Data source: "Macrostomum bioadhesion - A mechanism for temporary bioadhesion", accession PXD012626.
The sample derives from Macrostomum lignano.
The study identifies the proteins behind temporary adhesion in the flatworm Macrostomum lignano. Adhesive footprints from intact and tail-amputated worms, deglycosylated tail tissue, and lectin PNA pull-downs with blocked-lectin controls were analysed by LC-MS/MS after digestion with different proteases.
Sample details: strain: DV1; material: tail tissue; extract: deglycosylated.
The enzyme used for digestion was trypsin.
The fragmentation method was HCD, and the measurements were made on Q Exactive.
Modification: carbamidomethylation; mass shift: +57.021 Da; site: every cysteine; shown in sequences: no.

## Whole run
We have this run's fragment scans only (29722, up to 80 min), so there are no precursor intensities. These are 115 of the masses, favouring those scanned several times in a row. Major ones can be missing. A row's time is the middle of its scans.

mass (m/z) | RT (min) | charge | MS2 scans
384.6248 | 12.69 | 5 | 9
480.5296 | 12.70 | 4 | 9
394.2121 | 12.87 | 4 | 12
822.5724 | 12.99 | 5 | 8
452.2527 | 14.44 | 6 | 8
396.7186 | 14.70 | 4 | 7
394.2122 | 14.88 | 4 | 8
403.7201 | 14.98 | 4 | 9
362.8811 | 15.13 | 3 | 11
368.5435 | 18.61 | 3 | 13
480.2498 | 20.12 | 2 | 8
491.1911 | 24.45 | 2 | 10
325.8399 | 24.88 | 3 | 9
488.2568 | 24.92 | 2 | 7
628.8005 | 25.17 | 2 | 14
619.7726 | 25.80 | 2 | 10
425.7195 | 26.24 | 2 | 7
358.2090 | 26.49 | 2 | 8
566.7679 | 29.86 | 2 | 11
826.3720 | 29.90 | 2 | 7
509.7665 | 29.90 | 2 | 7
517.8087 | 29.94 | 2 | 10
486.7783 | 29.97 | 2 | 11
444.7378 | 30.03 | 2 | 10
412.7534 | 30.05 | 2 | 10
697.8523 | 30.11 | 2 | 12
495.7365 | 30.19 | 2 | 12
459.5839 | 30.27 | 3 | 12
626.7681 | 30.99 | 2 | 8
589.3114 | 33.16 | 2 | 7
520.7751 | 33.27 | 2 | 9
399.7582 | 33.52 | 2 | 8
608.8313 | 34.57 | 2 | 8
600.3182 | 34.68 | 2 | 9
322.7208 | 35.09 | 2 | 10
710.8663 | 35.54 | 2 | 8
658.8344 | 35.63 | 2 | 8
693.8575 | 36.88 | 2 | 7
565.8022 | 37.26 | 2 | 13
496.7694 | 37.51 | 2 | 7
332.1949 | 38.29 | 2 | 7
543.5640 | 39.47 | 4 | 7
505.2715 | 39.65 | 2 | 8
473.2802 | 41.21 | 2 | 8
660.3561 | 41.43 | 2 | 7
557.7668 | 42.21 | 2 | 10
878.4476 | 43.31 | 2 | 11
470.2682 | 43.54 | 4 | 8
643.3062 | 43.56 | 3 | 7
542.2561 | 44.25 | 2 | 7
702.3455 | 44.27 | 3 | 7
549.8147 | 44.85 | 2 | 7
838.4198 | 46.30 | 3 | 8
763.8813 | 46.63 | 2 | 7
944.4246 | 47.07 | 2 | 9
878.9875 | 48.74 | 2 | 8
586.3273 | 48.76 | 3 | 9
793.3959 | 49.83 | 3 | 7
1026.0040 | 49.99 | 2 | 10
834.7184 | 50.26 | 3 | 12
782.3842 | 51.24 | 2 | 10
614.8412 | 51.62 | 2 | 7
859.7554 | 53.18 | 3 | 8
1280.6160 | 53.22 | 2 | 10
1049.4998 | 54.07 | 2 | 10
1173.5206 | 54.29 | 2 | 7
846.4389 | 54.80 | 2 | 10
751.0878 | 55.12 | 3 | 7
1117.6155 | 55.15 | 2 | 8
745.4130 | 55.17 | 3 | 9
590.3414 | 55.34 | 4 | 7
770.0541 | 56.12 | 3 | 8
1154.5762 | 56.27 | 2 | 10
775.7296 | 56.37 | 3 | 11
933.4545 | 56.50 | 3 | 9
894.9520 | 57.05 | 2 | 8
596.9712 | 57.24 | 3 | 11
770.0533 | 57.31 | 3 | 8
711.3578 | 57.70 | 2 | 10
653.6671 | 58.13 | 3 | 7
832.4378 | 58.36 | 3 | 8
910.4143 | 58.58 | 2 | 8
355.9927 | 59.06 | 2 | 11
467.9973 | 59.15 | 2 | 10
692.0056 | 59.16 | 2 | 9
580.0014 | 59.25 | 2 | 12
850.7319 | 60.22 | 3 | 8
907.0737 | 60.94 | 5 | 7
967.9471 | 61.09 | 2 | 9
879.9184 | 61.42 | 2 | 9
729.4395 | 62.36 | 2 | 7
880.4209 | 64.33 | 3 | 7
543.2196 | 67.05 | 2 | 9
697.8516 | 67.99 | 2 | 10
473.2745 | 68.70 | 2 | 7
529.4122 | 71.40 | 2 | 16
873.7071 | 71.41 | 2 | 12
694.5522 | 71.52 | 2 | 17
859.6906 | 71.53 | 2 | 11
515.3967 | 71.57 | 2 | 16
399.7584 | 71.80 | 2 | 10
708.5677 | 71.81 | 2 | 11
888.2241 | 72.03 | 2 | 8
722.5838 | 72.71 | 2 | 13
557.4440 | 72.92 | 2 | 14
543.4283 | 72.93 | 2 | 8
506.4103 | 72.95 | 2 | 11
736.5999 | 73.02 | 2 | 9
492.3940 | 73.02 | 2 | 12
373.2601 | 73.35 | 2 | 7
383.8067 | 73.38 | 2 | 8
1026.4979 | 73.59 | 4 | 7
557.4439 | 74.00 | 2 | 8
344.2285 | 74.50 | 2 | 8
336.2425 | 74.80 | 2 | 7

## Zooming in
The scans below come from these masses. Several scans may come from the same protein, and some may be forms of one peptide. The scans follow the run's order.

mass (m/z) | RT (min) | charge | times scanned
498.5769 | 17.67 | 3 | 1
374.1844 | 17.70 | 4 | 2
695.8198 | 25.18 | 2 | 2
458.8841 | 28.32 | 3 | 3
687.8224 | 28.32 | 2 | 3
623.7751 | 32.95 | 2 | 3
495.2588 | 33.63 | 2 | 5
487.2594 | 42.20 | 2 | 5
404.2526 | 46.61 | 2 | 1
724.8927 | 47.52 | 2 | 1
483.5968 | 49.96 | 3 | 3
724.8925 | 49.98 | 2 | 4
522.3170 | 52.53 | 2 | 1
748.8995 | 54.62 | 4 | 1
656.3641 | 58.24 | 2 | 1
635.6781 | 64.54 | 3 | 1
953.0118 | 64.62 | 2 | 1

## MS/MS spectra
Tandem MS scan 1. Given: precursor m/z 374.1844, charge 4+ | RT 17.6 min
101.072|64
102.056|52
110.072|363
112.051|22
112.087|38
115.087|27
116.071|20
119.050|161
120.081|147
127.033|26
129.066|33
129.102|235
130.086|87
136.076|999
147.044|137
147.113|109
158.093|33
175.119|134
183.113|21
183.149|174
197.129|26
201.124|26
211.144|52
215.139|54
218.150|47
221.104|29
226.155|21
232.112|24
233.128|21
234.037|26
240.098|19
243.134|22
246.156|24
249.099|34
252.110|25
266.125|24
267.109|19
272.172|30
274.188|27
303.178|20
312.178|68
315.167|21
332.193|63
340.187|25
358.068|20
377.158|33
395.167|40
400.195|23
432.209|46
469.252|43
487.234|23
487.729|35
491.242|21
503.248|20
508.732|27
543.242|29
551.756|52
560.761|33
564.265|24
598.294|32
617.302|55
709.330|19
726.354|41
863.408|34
Candidate peptides:
1. YPLEQHQEHNAK (confidence 0.99)
Protein: (S)-3-amino-2-methylpropionate transaminase (BOX15_Mlig019532g3, A0A267FLE5)
Interpreted peaks:
101.072 Imm-Q
102.056 Imm-E
110.072 Imm-H
129.102 y1-H2O
130.086 y1-NH3
136.076 Imm-Y
147.113 y1
183.149 internal PL-CO
201.124 y2-NH3
211.144 internal PL
215.139 internal LE-CO
218.150 y2
233.128 a2
243.134 internal LE
249.099 internal EH-H2O
252.110 internal HN
266.125 internal QH
267.109 internal EH
315.167 y3-NH3
332.193 y3
340.187 internal PLE
377.158 internal EQH-H2O
395.167 internal EQH
432.209 y7++
469.252 y4
487.234 y8-H2O++
487.729 y8-NH3++
503.248 b4
551.756 y9-H2O++
560.761 y9++
598.294 y5
617.302 y10++
709.330 y6-NH3
726.354 y6
863.408 y7

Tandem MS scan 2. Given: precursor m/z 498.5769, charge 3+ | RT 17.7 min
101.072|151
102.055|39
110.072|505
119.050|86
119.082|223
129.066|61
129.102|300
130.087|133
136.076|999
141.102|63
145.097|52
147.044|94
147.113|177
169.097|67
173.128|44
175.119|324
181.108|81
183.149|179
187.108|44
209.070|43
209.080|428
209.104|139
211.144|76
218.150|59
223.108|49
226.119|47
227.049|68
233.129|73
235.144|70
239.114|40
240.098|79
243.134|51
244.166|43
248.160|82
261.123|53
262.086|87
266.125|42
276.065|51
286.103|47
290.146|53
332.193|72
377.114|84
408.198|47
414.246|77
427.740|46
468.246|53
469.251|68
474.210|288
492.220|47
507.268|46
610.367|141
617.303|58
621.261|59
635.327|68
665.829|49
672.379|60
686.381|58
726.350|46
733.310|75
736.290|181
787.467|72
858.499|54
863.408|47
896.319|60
The same neutral mass as scan 1, at another charge and at about the same time. Shared peaks include that scan's y1, y2, y3, y4, y6, y7 and y10++.
Candidate peptides:
1. YPLEQHQEHNAK (confidence 0.99)
Protein: (S)-3-amino-2-methylpropionate transaminase (BOX15_Mlig019532g3, A0A267FLE5)
Interpreted peaks:
101.072 Imm-Q
102.055 Imm-E
110.072 Imm-H
129.102 y1-H2O
130.087 y1-NH3
136.076 Imm-Y
147.113 y1
218.150 y2
233.129 a2
261.123 b2
332.193 y3
468.246 internal PLEQ
469.251 y4
617.303 y10++
665.829 y11++
726.350 y6
863.408 y7

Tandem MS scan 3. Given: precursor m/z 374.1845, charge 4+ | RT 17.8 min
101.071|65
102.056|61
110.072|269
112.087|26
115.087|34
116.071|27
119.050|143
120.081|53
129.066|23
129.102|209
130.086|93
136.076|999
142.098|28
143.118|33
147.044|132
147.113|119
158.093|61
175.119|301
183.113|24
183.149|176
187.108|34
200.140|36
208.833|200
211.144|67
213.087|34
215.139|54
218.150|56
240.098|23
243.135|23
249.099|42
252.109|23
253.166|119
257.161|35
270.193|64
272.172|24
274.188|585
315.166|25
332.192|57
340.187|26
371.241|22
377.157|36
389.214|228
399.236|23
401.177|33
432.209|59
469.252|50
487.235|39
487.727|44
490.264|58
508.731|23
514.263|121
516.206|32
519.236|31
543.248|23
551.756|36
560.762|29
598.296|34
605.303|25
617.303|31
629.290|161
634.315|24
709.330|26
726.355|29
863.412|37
The same neutral mass as scan 2, in a different charge state and at about the same time. The peaks in common include scan 2's y1, y2, y3, y4, y6, y7 and y10++.
Candidate peptides:
1. YPLEQHQEHNAK (confidence 0.99)
Protein: (S)-3-amino-2-methylpropionate transaminase (BOX15_Mlig019532g3, A0A267FLE5)
Interpreted peaks:
101.071 Imm-Q
102.056 Imm-E
110.072 Imm-H
129.102 y1-H2O
130.086 y1-NH3
136.076 Imm-Y
147.113 y1
200.140 y2-H2O
218.150 y2
315.166 y3-NH3
332.192 y3
340.187 internal PLE
432.209 y7++
469.252 y4
487.235 y8-H2O++
487.727 y8-NH3++
551.756 y9-H2O++
560.762 y9++
598.296 y5
605.303 internal PLEQH
617.303 y10++
709.330 y6-NH3
726.355 y6
863.412 y7

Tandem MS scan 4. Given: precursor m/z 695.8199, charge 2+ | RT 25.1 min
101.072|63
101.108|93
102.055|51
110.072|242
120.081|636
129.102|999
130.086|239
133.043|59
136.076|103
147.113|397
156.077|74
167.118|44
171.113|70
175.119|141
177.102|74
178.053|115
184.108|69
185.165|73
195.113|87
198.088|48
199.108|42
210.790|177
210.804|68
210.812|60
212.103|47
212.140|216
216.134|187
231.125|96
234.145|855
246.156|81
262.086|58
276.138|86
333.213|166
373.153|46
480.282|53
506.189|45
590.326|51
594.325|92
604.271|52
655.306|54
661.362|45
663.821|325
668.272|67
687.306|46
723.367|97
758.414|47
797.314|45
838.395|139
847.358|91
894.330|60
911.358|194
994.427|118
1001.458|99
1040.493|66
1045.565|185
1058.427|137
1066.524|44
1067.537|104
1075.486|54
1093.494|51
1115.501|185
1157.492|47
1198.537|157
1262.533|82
Candidate peptides:
1. KM[+15.9949]NYDENFVSK (confidence 0.99)
Protein: EF-hand domain-containing protein (A0A1I8GCD0)
Interpreted peaks:
101.108 a1
102.055 Imm-E
120.081 Imm-F
129.102 y1-H2O
130.086 y1-NH3
136.076 Imm-Y
147.113 y1
212.140 b2-CH4SO
216.134 y2-H2O
234.145 y2
262.086 internal M[+15.9949]N
276.138 b2
333.213 y3
373.153 b3-NH3
480.282 y4
506.189 internal DENF
594.325 y5
604.271 b5-CH4SO
663.821 precursor-CH4SO++
668.272 b5
687.306 precursor-NH3++
723.367 y6
797.314 b6
838.395 y7
847.358 b7-CH4SO
894.330 b7-NH3
911.358 b7
994.427 b8-CH4SO
1001.458 y8
1058.427 b8
1093.494 b9-CH4SO
1115.501 y9
1157.492 b9
1198.537 y10-CH4SO
1262.533 y10

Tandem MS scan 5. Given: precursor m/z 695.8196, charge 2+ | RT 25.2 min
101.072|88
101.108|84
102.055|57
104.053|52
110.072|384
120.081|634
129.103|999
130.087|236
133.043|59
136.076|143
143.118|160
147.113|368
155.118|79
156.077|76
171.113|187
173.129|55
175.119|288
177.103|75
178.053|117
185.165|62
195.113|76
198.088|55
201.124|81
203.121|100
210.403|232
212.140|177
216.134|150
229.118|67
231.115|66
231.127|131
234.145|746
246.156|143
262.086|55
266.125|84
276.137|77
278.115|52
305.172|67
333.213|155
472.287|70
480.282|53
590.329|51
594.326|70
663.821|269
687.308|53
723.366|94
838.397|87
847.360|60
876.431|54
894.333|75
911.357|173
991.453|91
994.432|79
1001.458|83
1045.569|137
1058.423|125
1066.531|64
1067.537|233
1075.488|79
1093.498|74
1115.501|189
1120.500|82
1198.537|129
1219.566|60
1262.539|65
Same precursor as scan 4 and at about the same time. Recurring here: scan 4's y3, y4, y5, y6, y7, y8, y9 and y10.
Candidate peptides:
1. KM[+15.9949]NYDENFVSK (confidence 0.99)
Protein: EF-hand domain-containing protein (A0A1I8GCD0)
Interpreted peaks:
101.108 a1
102.055 Imm-E
104.053 Imm-M
120.081 Imm-F
129.103 y1-H2O
130.087 y1-NH3
136.076 Imm-Y
147.113 y1
212.140 b2-CH4SO
216.134 y2-H2O
234.145 y2
276.137 b2
333.213 y3
480.282 y4
594.326 y5
663.821 precursor-CH4SO++
687.308 precursor-NH3++
723.366 y6
838.397 y7
847.360 b7-CH4SO
894.333 b7-NH3
911.357 b7
994.432 b8-CH4SO
1001.458 y8
1058.423 b8
1093.498 b9-CH4SO
1115.501 y9
1198.537 y10-CH4SO
1262.539 y10

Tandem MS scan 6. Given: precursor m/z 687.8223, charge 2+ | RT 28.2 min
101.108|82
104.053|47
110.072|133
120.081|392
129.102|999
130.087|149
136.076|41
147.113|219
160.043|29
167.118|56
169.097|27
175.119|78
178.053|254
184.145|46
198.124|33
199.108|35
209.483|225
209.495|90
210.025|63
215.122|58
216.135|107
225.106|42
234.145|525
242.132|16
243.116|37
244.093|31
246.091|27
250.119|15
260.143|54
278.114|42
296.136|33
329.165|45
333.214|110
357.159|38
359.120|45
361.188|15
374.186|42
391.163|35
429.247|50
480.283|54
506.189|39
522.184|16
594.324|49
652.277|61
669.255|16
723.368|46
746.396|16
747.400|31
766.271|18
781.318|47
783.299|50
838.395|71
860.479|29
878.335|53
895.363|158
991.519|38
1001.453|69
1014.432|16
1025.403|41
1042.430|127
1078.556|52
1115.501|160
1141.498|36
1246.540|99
Against scan 5, this peptide measures about 15.99 Da lighter. Recurring here: that scan's y2, y3, y4, y5, y6, y7, y8 and y9. Shifted by that mass: scan 5's b2 to 260.143, b7 to 895.363, b8 to 1042.430, y10 to 1246.540.
Candidate peptides:
1. KMNYDENFVSK (confidence 0.99)
Protein: EF-hand domain-containing protein (A0A1I8GCD0)
Interpreted peaks:
101.108 a1
104.053 Imm-M
120.081 Imm-F
129.102 y1-H2O
130.087 y1-NH3
136.076 Imm-Y
147.113 y1
216.135 y2-H2O
234.145 y2
242.132 b2-H2O
243.116 b2-NH3
244.093 internal EN
246.091 internal MN
250.119 internal NY-CO
260.143 b2
278.114 internal NY
333.214 y3
357.159 b3-NH3
359.120 internal DEN
361.188 internal NFV
374.186 b3
391.163 b6++
480.283 y4
506.189 internal DENF
522.184 internal NYDE
594.324 y5
652.277 b5
723.368 y6
781.318 b6
838.395 y7
878.335 b7-NH3
895.363 b7
1001.453 y8
1014.432 a8
1025.403 b8-NH3
1042.430 b8
1115.501 y9
1141.498 b9
1246.540 y10

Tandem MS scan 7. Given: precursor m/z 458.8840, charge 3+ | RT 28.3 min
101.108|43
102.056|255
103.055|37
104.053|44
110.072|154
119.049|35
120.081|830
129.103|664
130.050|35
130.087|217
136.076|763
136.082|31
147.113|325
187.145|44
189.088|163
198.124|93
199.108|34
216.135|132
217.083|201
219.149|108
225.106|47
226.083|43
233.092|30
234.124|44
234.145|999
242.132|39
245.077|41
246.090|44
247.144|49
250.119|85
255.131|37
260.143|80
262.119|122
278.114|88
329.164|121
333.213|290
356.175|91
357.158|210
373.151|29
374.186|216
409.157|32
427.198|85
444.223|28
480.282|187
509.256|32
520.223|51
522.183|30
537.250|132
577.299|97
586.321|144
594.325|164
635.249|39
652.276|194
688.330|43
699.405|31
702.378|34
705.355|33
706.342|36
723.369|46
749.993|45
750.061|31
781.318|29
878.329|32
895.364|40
The same neutral mass as scan 6, at another charge and at about the same time. The peaks in common include scan 6's b6, b7, y1, y2, y3, y4, y5 and y6.
Candidate peptides:
1. KMNYDENFVSK (confidence 0.99)
Protein: EF-hand domain-containing protein (A0A1I8GCD0)
Interpreted peaks:
101.108 a1
102.056 Imm-E
104.053 Imm-M
120.081 Imm-F
129.103 y1-H2O
130.087 y1-NH3
136.076 Imm-Y
147.113 y1
216.135 y2-H2O
217.083 internal DE-CO
219.149 internal FV-CO
234.124 internal NF-CO
234.145 y2
242.132 b2-H2O
245.077 internal DE
246.090 internal MN
247.144 internal FV
250.119 internal NY-CO
260.143 b2
262.119 internal NF
278.114 internal NY
333.213 y3
356.175 b3-H2O
357.158 b3-NH3
374.186 b3
409.157 internal MNY
480.282 y4
509.256 a4
520.223 b4-NH3
522.183 internal NYDE
537.250 b4
577.299 y5-NH3
594.325 y5
635.249 b5-NH3
652.276 b5
705.355 y6-H2O
706.342 y6-NH3
723.369 y6
781.318 b6
878.329 b7-NH3
895.364 b7

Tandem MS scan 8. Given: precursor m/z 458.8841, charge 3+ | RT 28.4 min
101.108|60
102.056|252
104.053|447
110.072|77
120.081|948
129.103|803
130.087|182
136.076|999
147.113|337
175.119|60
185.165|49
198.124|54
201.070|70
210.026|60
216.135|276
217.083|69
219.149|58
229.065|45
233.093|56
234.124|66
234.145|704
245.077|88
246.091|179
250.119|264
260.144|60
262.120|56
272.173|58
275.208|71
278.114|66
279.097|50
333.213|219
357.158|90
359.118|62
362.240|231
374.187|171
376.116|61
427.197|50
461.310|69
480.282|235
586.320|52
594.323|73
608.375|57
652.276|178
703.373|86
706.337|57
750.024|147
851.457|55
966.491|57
Same precursor as scan 7 and at about the same time. Shared peaks include scan 7's b2, b3, b5, y1, y2, y3, y4 and y5.
Candidate peptides:
1. KMNYDENFVSK (confidence 0.99)
Protein: EF-hand domain-containing protein (A0A1I8GCD0)
Interpreted peaks:
101.108 a1
102.056 Imm-E
104.053 Imm-M
120.081 Imm-F
129.103 y1-H2O
130.087 y1-NH3
136.076 Imm-Y
147.113 y1
216.135 y2-H2O
217.083 internal DE-CO
234.124 internal NF-CO
234.145 y2
245.077 internal DE
246.091 internal MN
250.119 internal NY-CO
260.144 b2
262.120 internal NF
278.114 internal NY
279.097 internal YD
333.213 y3
357.158 b3-NH3
359.118 internal DEN
374.187 b3
480.282 y4
594.323 y5
652.276 b5
706.337 y6-NH3

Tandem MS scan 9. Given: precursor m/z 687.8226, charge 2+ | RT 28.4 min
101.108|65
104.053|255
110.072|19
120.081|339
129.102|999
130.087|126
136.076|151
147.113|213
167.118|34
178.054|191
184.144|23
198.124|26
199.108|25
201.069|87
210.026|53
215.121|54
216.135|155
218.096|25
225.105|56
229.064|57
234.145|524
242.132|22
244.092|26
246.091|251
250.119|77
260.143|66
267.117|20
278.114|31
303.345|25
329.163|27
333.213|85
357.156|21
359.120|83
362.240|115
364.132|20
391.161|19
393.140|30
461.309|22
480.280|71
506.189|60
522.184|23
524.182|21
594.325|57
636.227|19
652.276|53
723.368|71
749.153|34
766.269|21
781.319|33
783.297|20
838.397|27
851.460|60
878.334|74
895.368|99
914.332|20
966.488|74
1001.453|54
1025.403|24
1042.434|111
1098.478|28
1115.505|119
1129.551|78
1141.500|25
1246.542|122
Same neutral mass as scan 8, at another charge and at about the same time. Recurring here: that scan's b2, b5, y1, y2, y3, y4 and y5.
Candidate peptides:
1. KMNYDENFVSK (confidence 0.99)
Protein: EF-hand domain-containing protein (A0A1I8GCD0)
Interpreted peaks:
101.108 a1
104.053 Imm-M
120.081 Imm-F
129.102 y1-H2O
130.087 y1-NH3
136.076 Imm-Y
147.113 y1
216.135 y2-H2O
218.096 internal MN-CO
234.145 y2
242.132 b2-H2O
244.092 internal EN
246.091 internal MN
250.119 internal NY-CO
260.143 b2
278.114 internal NY
333.213 y3
357.156 b3-NH3
359.120 internal DEN
391.161 b6++
393.140 internal NYD
480.280 y4
506.189 internal DENF
522.184 internal NYDE
524.182 internal MNYD
594.325 y5
652.276 b5
723.368 y6
781.319 b6
838.397 y7
878.334 b7-NH3
895.368 b7
1001.453 y8
1025.403 b8-NH3
1042.434 b8
1098.478 y9-NH3
1115.505 y9
1141.500 b9
1246.542 y10

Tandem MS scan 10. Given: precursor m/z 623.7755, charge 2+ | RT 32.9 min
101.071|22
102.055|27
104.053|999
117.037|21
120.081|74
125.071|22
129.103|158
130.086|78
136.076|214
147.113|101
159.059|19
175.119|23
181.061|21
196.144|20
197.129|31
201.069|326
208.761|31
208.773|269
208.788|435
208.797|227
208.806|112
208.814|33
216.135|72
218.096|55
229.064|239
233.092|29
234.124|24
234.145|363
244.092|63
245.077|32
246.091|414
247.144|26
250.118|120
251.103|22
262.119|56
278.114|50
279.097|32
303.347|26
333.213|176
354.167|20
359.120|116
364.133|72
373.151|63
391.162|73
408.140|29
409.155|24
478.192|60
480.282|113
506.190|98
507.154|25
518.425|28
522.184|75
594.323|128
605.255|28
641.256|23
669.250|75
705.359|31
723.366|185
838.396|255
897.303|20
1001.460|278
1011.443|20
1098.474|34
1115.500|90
Relative to scan 6, the neutral mass is about 128.09 Da lighter. The peaks in common include that scan's y2, y3, y4, y5, y6, y7, y8 and y9. Moved by the same mass: that scan's b3 to 246.091 (b2 here).
Candidate peptides:
1. MNYDENFVSK (confidence 0.99)
Protein: EF-hand domain-containing protein (A0A1I8GCD0)
Interpreted peaks:
102.055 Imm-E
104.053 Imm-M
120.081 Imm-F
129.103 y1-H2O
130.086 y1-NH3
136.076 Imm-Y
147.113 y1
216.135 y2-H2O
218.096 a2
229.064 b2-NH3
234.124 internal NF-CO
234.145 y2
244.092 internal EN
245.077 internal DE
246.091 b2
247.144 internal FV
250.118 internal NY-CO
251.103 internal YD-CO
262.119 internal NF
278.114 internal NY
279.097 internal YD
333.213 y3
359.120 internal DEN
373.151 internal ENF-H2O
391.162 internal ENF
408.140 internal YDE
409.155 b3
480.282 y4
506.190 internal DENF
507.154 b4-NH3
522.184 internal NYDE
594.323 y5
705.359 y6-H2O
723.366 y6
838.396 y7
897.303 b7-NH3
1001.460 y8
1098.474 y9-NH3
1115.500 y9

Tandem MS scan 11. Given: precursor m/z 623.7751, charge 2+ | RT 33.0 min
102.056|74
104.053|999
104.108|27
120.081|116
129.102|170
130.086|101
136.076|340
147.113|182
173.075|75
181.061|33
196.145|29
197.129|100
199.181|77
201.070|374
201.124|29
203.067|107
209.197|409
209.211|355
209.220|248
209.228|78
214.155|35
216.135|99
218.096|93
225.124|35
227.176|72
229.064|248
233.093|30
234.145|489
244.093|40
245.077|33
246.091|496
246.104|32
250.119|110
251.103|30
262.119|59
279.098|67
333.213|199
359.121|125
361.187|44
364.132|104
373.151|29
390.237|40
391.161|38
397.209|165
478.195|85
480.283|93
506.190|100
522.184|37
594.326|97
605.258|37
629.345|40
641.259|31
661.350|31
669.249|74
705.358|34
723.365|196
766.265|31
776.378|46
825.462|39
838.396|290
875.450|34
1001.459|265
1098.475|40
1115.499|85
The same precursor as scan 10 and at about the same time. Recurring here: that scan's y2, y3, y4, y5, y6, y7, y8 and y9.
Candidate peptides:
1. MNYDENFVSK (confidence 0.99)
Protein: EF-hand domain-containing protein (A0A1I8GCD0)
Interpreted peaks:
102.056 Imm-E
104.053 Imm-M
120.081 Imm-F
129.102 y1-H2O
130.086 y1-NH3
136.076 Imm-Y
147.113 y1
216.135 y2-H2O
218.096 a2
229.064 b2-NH3
234.145 y2
244.093 internal EN
245.077 internal DE
246.091 b2
251.103 internal YD-CO
262.119 internal NF
279.098 internal YD
333.213 y3
359.121 internal DEN
361.187 internal NFV
373.151 internal ENF-H2O
391.161 internal ENF
480.283 y4
506.190 internal DENF
522.184 internal NYDE
594.326 y5
705.358 y6-H2O
723.365 y6
838.396 y7
1001.459 y8
1098.475 y9-NH3
1115.499 y9

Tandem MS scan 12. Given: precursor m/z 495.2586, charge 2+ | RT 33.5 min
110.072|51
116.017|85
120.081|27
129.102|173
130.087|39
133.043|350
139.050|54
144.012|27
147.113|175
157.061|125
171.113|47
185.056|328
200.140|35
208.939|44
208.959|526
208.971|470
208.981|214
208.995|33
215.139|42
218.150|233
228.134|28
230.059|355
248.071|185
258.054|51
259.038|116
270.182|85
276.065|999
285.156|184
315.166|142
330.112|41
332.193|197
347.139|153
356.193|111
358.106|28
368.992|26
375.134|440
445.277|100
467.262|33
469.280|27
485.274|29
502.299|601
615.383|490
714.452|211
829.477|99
Candidate peptides:
1. CDVLGLNAK (confidence 0.99)
Protein: EF-hand domain-containing protein (A0A1I8GCD0)
Interpreted peaks:
129.102 y1-H2O
130.087 y1-NH3
133.043 a1
147.113 y1
171.113 internal LG
200.140 y2-H2O
218.150 y2
228.134 internal LN
248.071 a2
258.054 b2-H2O
270.182 internal VLG
276.065 b2
285.156 internal GLN
315.166 y3-NH3
332.193 y3
347.139 a3
356.193 internal GLNA
375.134 b3
445.277 y4
485.274 y5-NH3
502.299 y5
615.383 y6
714.452 y7
829.477 y8

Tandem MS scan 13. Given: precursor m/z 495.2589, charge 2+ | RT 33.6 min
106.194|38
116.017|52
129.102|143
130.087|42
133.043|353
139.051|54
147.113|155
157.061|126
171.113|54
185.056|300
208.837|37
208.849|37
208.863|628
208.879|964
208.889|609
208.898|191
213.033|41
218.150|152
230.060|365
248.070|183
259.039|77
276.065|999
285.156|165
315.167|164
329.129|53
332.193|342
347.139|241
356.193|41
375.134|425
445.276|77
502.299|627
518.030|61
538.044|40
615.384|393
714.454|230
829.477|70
Same precursor as scan 12 and at about the same time. Recurring here: that scan's y1, y2, y3, y4, y5, y6, y7 and y8.
Candidate peptides:
1. CDVLGLNAK (confidence 0.99)
Protein: EF-hand domain-containing protein (A0A1I8GCD0)
Interpreted peaks:
129.102 y1-H2O
130.087 y1-NH3
133.043 a1
147.113 y1
171.113 internal LG
218.150 y2
248.070 a2
276.065 b2
285.156 internal GLN
315.167 y3-NH3
332.193 y3
347.139 a3
356.193 internal GLNA
375.134 b3
445.276 y4
502.299 y5
615.384 y6
714.454 y7
829.477 y8

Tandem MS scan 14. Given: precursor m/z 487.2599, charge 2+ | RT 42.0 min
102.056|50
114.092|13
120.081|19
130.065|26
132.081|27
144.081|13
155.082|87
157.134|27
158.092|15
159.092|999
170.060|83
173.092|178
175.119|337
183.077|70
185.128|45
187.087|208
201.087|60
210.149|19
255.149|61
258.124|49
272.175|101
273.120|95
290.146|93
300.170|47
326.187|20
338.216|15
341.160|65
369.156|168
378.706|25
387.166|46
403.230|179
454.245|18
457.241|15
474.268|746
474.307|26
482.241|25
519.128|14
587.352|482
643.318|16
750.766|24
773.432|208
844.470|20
Candidate peptides:
1. EAWLAIDR (confidence 0.99)
Protein: EF-hand domain-containing protein (A0A1I8GCD0)
Interpreted peaks:
102.056 a1
157.134 internal LA-CO
158.092 y1-NH3
159.092 Imm-W
173.092 a2
175.119 y1
183.077 b2-H2O
185.128 internal LA
201.087 b2
258.124 internal AW
272.175 internal WL-CO
273.120 y2-NH3
290.146 y2
300.170 internal WL
369.156 b3-H2O
378.706 y6-NH3++
387.166 b3
403.230 y3
457.241 y4-NH3
474.268 y4
482.241 b4-H2O
587.352 y5
773.432 y6
844.470 y7

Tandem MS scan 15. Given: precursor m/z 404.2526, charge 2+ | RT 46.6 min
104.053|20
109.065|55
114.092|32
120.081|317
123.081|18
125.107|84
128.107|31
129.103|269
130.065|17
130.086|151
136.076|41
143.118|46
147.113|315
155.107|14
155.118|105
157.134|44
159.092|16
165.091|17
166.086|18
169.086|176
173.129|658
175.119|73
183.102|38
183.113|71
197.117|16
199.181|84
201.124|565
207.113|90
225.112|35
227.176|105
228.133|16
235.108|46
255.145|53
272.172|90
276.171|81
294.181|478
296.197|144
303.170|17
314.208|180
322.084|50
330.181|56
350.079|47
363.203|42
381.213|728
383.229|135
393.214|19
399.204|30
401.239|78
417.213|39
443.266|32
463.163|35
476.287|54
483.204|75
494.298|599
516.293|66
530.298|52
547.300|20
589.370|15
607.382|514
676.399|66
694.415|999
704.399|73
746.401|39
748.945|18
Candidate peptides:
1. LSILSFK (confidence 0.99)
Protein: (S)-3-amino-2-methylpropionate transaminase (BOX15_Mlig019532g3, A0A267FLE5)
Interpreted peaks:
120.081 Imm-F
129.103 y1-H2O
130.086 y1-NH3
147.113 y1
173.129 a2
183.113 b2-H2O
199.181 internal IL-CO
201.124 b2
207.113 internal SF-CO
227.176 internal IL
235.108 internal SF
276.171 y2-H2O
294.181 y2
296.197 b3-H2O
314.208 b3
363.203 y3-H2O
381.213 y3
401.239 internal SILS
476.287 y4-H2O
494.298 y4
589.370 y5-H2O
607.382 y5
676.399 y6-H2O
694.415 y6

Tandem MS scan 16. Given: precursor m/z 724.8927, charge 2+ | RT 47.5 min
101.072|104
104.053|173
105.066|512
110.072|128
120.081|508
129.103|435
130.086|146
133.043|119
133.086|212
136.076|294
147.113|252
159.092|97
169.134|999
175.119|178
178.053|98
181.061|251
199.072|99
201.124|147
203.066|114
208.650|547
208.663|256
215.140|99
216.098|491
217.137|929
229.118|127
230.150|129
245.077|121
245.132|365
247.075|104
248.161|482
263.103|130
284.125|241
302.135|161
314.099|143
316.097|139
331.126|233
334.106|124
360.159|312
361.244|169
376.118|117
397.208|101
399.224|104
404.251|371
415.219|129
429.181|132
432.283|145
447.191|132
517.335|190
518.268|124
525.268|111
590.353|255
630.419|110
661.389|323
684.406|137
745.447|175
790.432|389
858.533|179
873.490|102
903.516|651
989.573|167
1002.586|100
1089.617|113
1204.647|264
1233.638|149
Candidate peptides:
1. LMDSVLEAGTALTK (confidence 0.90)
Protein: (S)-3-amino-2-methylpropionate transaminase (BOX15_Mlig019532g3, A0A267FLE5)
Interpreted peaks:
104.053 Imm-M
129.103 y1-H2O
130.086 y1-NH3
147.113 y1
217.137 a2
230.150 y2-H2O
245.132 b2
248.161 y2
284.125 internal DSV-H2O
302.135 internal DSV
316.097 internal MDS-H2O
334.106 internal MDS
360.159 b3
361.244 y3
415.219 internal DSVL
429.181 b4-H2O
432.283 y4
447.191 b4
590.353 y6
661.389 y7
790.432 y8
903.516 y9
1002.586 y10
1089.617 y11
1204.647 y12

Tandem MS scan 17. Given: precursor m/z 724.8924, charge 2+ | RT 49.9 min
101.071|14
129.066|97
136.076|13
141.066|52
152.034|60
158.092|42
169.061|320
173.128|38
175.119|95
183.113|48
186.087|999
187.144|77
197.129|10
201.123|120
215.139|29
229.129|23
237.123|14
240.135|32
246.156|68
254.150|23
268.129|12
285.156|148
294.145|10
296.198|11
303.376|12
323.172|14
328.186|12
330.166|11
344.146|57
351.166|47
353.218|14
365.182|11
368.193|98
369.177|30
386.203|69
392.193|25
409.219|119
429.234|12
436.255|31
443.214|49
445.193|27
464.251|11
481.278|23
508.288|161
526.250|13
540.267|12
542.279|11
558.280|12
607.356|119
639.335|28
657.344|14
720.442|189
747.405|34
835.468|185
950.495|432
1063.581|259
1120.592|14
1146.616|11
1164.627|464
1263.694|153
Candidate peptides:
1. GQVTIDDLVVYAR (confidence 0.99)
Protein: EF-hand domain-containing protein (A0A1I8GCD0)
Interpreted peaks:
101.071 Imm-Q
136.076 Imm-Y
158.092 a2
169.061 b2-NH3
173.128 internal VT-CO
175.119 y1
183.113 internal VT-H2O
186.087 b2
187.144 internal TI-CO
197.129 internal TI-H2O
201.123 internal VT
215.139 internal TI
229.129 y2-NH3
246.156 y2
268.129 b3-NH3
285.156 b3
328.186 internal DLV
330.166 internal TID
344.146 internal IDD
368.193 b4-H2O
369.177 b4-NH3
386.203 b4
392.193 y3-NH3
409.219 y3
429.234 internal VTID
443.214 internal DDLV
445.193 internal TIDD
481.278 b5-H2O
508.288 y4
607.356 y5
720.442 y6
835.468 y7
950.495 y8
1063.581 y9
1146.616 y10-H2O
1164.627 y10
1263.694 y11

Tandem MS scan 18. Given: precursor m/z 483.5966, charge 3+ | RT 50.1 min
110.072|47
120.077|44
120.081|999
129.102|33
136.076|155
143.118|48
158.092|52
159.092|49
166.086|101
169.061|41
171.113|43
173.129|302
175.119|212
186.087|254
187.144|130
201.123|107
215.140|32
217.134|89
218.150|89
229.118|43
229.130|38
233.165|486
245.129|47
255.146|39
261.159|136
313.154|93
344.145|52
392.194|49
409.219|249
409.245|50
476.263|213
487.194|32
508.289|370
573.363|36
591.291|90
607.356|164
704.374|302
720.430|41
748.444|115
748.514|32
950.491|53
Same neutral mass as scan 17, in a different charge state and at about the same time. Recurring here: scan 17's b2, y1, y3, y4, y5 and y8.
Candidate peptides:
1. GQVTIDDLVVYAR (confidence 0.99)
Protein: EF-hand domain-containing protein (A0A1I8GCD0)
Interpreted peaks:
136.076 Imm-Y
158.092 a2
169.061 b2-NH3
175.119 y1
186.087 b2
229.130 y2-NH3
344.145 internal IDD
392.194 y3-NH3
409.219 y3
508.289 y4
607.356 y5
950.491 y8

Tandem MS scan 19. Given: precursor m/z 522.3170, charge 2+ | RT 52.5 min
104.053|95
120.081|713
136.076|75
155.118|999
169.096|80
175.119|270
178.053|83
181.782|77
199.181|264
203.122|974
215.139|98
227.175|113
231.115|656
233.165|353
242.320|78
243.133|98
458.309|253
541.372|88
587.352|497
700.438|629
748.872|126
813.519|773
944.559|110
Candidate peptides:
1. VMLLEAVIR (confidence 0.99)
Protein: (S)-3-amino-2-methylpropionate transaminase (BOX15_Mlig019532g3, A0A267FLE5)
Interpreted peaks:
104.053 Imm-M
175.119 y1
199.181 internal LL-CO
203.122 a2
215.139 internal LE-CO
227.175 internal LL
231.115 b2
243.133 internal LE
458.309 y4
587.352 y5
700.438 y6
813.519 y7
944.559 y8

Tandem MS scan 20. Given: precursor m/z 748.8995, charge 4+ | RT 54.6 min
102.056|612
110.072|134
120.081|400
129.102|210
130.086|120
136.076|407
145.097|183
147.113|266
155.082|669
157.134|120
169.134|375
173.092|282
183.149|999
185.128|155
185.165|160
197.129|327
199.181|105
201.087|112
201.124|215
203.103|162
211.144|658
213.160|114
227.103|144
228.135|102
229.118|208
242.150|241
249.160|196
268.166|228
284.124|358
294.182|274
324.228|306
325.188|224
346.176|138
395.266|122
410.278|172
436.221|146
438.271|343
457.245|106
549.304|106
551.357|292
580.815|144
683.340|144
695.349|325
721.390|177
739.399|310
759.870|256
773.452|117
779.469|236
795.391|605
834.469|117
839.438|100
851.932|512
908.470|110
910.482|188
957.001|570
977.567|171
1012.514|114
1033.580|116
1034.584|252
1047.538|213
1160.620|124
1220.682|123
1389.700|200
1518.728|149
Candidate peptides:
1. ATEPVAGLIVEPILAEGGDIHARPEYFK (confidence 0.99)
Protein: (S)-3-amino-2-methylpropionate transaminase (BOX15_Mlig019532g3, A0A267FLE5)
Interpreted peaks:
102.056 Imm-E
110.072 Imm-H
120.081 Imm-F
129.102 y1-H2O
130.086 y1-NH3
136.076 Imm-Y
145.097 a2
147.113 y1
155.082 b2-H2O
157.134 internal LA-CO
169.134 internal PV-CO
173.092 b2
183.149 internal PI-CO
185.128 internal LA
185.165 internal IV-CO
197.129 internal PV
201.087 internal AE
201.124 internal VE-CO
211.144 internal PI
213.160 internal IV
227.103 internal EP
228.135 internal VAG
229.118 internal VE
242.150 internal AGL
268.166 internal PVA
284.124 b3-H2O
294.182 y2
324.228 internal PIL
325.188 internal PVAG
395.266 internal PILA
438.271 internal PVAGL
457.245 y3
551.357 internal PVAGLI
580.815 y9++
683.340 y5
695.349 y12++
721.390 b8-H2O
739.399 b8
759.870 y13++
795.391 y14++
834.469 b9-H2O
839.438 y6
851.932 y15++
908.470 y16++
910.482 y7
957.001 y17++
1012.514 y18-H2O++
1047.538 y8
1160.620 y9
1389.700 y12
1518.728 y13

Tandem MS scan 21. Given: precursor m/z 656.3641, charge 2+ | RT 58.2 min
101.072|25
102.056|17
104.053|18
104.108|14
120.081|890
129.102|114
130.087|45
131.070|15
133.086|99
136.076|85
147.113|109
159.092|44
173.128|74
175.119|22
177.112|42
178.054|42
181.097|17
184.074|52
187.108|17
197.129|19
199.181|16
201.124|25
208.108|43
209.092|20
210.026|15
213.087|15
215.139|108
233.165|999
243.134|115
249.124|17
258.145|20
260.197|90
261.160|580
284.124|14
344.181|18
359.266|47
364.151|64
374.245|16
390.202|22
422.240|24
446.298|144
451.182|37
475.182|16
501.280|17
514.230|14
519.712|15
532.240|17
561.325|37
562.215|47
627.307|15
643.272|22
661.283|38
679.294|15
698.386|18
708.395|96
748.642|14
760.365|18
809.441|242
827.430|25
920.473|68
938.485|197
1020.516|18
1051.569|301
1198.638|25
Candidate peptides:
1. LFLETFDSVLK (confidence 0.99)
Protein: (S)-3-amino-2-methylpropionate transaminase (BOX15_Mlig019532g3, A0A267FLE5)
Interpreted peaks:
102.056 Imm-E
120.081 Imm-F
129.102 y1-H2O
130.087 y1-NH3
147.113 y1
187.108 internal SV
215.139 internal LE-CO
233.165 a2
243.134 internal LE
249.124 internal TF
260.197 y2
261.160 b2
344.181 internal LET
359.266 y3
364.151 internal TFD
374.245 b3
390.202 internal FLE
446.298 y4
451.182 internal TFDS
561.325 y5
708.395 y6
809.441 y7
920.473 y8-H2O
938.485 y8
1051.569 y9
1198.638 y10

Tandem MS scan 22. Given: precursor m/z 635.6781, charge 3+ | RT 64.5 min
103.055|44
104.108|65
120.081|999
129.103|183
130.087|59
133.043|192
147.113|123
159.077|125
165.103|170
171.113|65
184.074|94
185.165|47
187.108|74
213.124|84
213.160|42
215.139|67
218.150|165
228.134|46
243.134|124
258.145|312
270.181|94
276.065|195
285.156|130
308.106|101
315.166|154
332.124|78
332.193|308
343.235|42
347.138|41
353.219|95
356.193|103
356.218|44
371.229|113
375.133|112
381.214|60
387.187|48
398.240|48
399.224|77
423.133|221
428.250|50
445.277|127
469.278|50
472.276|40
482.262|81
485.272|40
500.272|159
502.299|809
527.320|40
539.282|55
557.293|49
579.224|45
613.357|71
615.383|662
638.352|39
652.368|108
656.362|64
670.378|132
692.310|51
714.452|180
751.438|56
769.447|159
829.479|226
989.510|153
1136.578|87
Against scan 13, the neutral mass is about 915.51 Da heavier. The peaks in common include that scan's y1, y2, y3, y4, y5, y6, y7 and y8.
Candidate peptides:
1. TGVIELGVFCDVLGLNAK (confidence 0.99)
Protein: EF-hand domain-containing protein (A0A1I8GCD0)
Interpreted peaks:
120.081 Imm-F
129.103 y1-H2O
130.087 y1-NH3
133.043 Imm-C(cam)
147.113 y1
159.077 b2
171.113 internal LG
185.165 internal VI-CO
213.160 internal VI
215.139 internal IE-CO
218.150 y2
228.134 internal LN
243.134 internal IE
258.145 b3
270.181 internal GVI
276.065 internal CD
285.156 internal GLN
308.106 internal FC
315.166 y3-NH3
332.193 y3
343.235 a4
353.219 b4-H2O
356.193 internal GLNA
356.218 internal IEL
371.229 b4
375.133 internal CDV
398.240 internal LGLN
399.224 internal GVIE
423.133 internal FCD
428.250 y4-NH3
445.277 y4
472.276 a5
482.262 b5-H2O
485.272 y5-NH3
500.272 b5
502.299 y5
613.357 b6
615.383 y6
652.368 b7-H2O
670.378 b7
714.452 y7
751.438 b8-H2O
769.447 b8
829.479 y8
989.510 y9
1136.578 y10

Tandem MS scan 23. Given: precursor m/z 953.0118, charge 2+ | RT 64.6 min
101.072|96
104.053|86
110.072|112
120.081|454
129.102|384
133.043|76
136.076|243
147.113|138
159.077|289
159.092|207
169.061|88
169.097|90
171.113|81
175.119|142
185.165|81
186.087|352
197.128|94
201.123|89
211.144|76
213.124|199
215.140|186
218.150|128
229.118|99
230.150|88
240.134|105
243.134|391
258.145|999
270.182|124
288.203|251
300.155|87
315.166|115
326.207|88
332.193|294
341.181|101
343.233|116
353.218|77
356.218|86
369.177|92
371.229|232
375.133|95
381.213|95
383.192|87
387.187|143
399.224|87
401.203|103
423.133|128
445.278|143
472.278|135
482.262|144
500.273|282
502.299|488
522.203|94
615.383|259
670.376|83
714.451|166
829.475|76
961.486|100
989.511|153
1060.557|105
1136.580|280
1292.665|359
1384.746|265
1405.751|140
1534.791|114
The same neutral mass as scan 22, in a different charge state and at about the same time. Shared peaks include that scan's y3, y4, y5, y6, y7, y8, y9 and y10.
Candidate peptides:
1. TGVIELGVFCDVLGLNAK (confidence 0.99)
Protein: EF-hand domain-containing protein (A0A1I8GCD0)
Interpreted peaks:
120.081 Imm-F
129.102 y1-H2O
133.043 Imm-C(cam)
147.113 y1
159.077 b2
171.113 internal LG
186.087 internal NA
201.123 y2-NH3
215.140 internal IE-CO
218.150 y2
230.150 a3
240.134 b3-H2O
243.134 internal IE
258.145 b3
270.182 internal GVI
300.155 internal ELG
315.166 y3-NH3
332.193 y3
343.233 a4
353.218 b4-H2O
356.218 internal IEL
371.229 b4
375.133 internal CDV
399.224 internal GVIE
423.133 internal FCD
445.278 y4
472.278 a5
482.262 b5-H2O
500.273 b5
502.299 y5
522.203 internal VFCD
615.383 y6
670.376 b7
714.451 y7
829.475 y8
989.511 y9
1136.580 y10
1292.665 y12
1405.751 y13
1534.791 y14

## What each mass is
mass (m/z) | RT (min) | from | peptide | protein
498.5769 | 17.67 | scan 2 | YPLEQHQEHNAK | (S)-3-amino-2-methylpropionate transaminase (A0A267FLE5)
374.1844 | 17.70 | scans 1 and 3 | YPLEQHQEHNAK | (S)-3-amino-2-methylpropionate transaminase (A0A267FLE5)
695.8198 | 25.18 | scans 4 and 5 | KM[+15.9949]NYDENFVSK | EF-hand domain-containing protein (A0A1I8GCD0)
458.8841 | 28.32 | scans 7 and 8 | KMNYDENFVSK | EF-hand domain-containing protein (A0A1I8GCD0)
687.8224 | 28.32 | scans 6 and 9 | KMNYDENFVSK | EF-hand domain-containing protein (A0A1I8GCD0)
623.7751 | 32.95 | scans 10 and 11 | MNYDENFVSK | EF-hand domain-containing protein (A0A1I8GCD0)
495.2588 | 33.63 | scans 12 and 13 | CDVLGLNAK | EF-hand domain-containing protein (A0A1I8GCD0)
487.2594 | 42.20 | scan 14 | EAWLAIDR | EF-hand domain-containing protein (A0A1I8GCD0)
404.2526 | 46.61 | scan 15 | LSILSFK | (S)-3-amino-2-methylpropionate transaminase (A0A267FLE5)
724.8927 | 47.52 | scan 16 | LMDSVLEAGTALTK | (S)-3-amino-2-methylpropionate transaminase (A0A267FLE5)
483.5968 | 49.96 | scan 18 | GQVTIDDLVVYAR | EF-hand domain-containing protein (A0A1I8GCD0)
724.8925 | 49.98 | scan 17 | GQVTIDDLVVYAR | EF-hand domain-containing protein (A0A1I8GCD0)
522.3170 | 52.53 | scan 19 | VMLLEAVIR | (S)-3-amino-2-methylpropionate transaminase (A0A267FLE5)
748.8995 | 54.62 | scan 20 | ATEPVAGLIVEPILAEGGDIHARPEYFK | (S)-3-amino-2-methylpropionate transaminase (A0A267FLE5)
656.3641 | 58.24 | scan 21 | LFLETFDSVLK | (S)-3-amino-2-methylpropionate transaminase (A0A267FLE5)
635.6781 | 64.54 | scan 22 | TGVIELGVFCDVLGLNAK | EF-hand domain-containing protein (A0A1I8GCD0)
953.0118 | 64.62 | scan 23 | TGVIELGVFCDVLGLNAK | EF-hand domain-containing protein (A0A1I8GCD0)

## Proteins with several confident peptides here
- Scans 1, 2, 3, 15, 16, 19, 20 and 21: 6 peptides of (S)-3-amino-2-methylpropionate transaminase (BOX15_Mlig019532g3, A0A267FLE5). These scans cover residues 204-210, 249-260, 278-305, 384-392, 399-412 and 482-492 of its 496 residues.
- Scans 4, 5, 6, 7, 8, 9, 10, 11, 12, 13, 14, 17, 18, 22 and 23: 6 peptides of EF-hand domain-containing protein (A0A1I8GCD0). These scans cover residues 6-13, 17-40 and 50-67 of its 171 residues.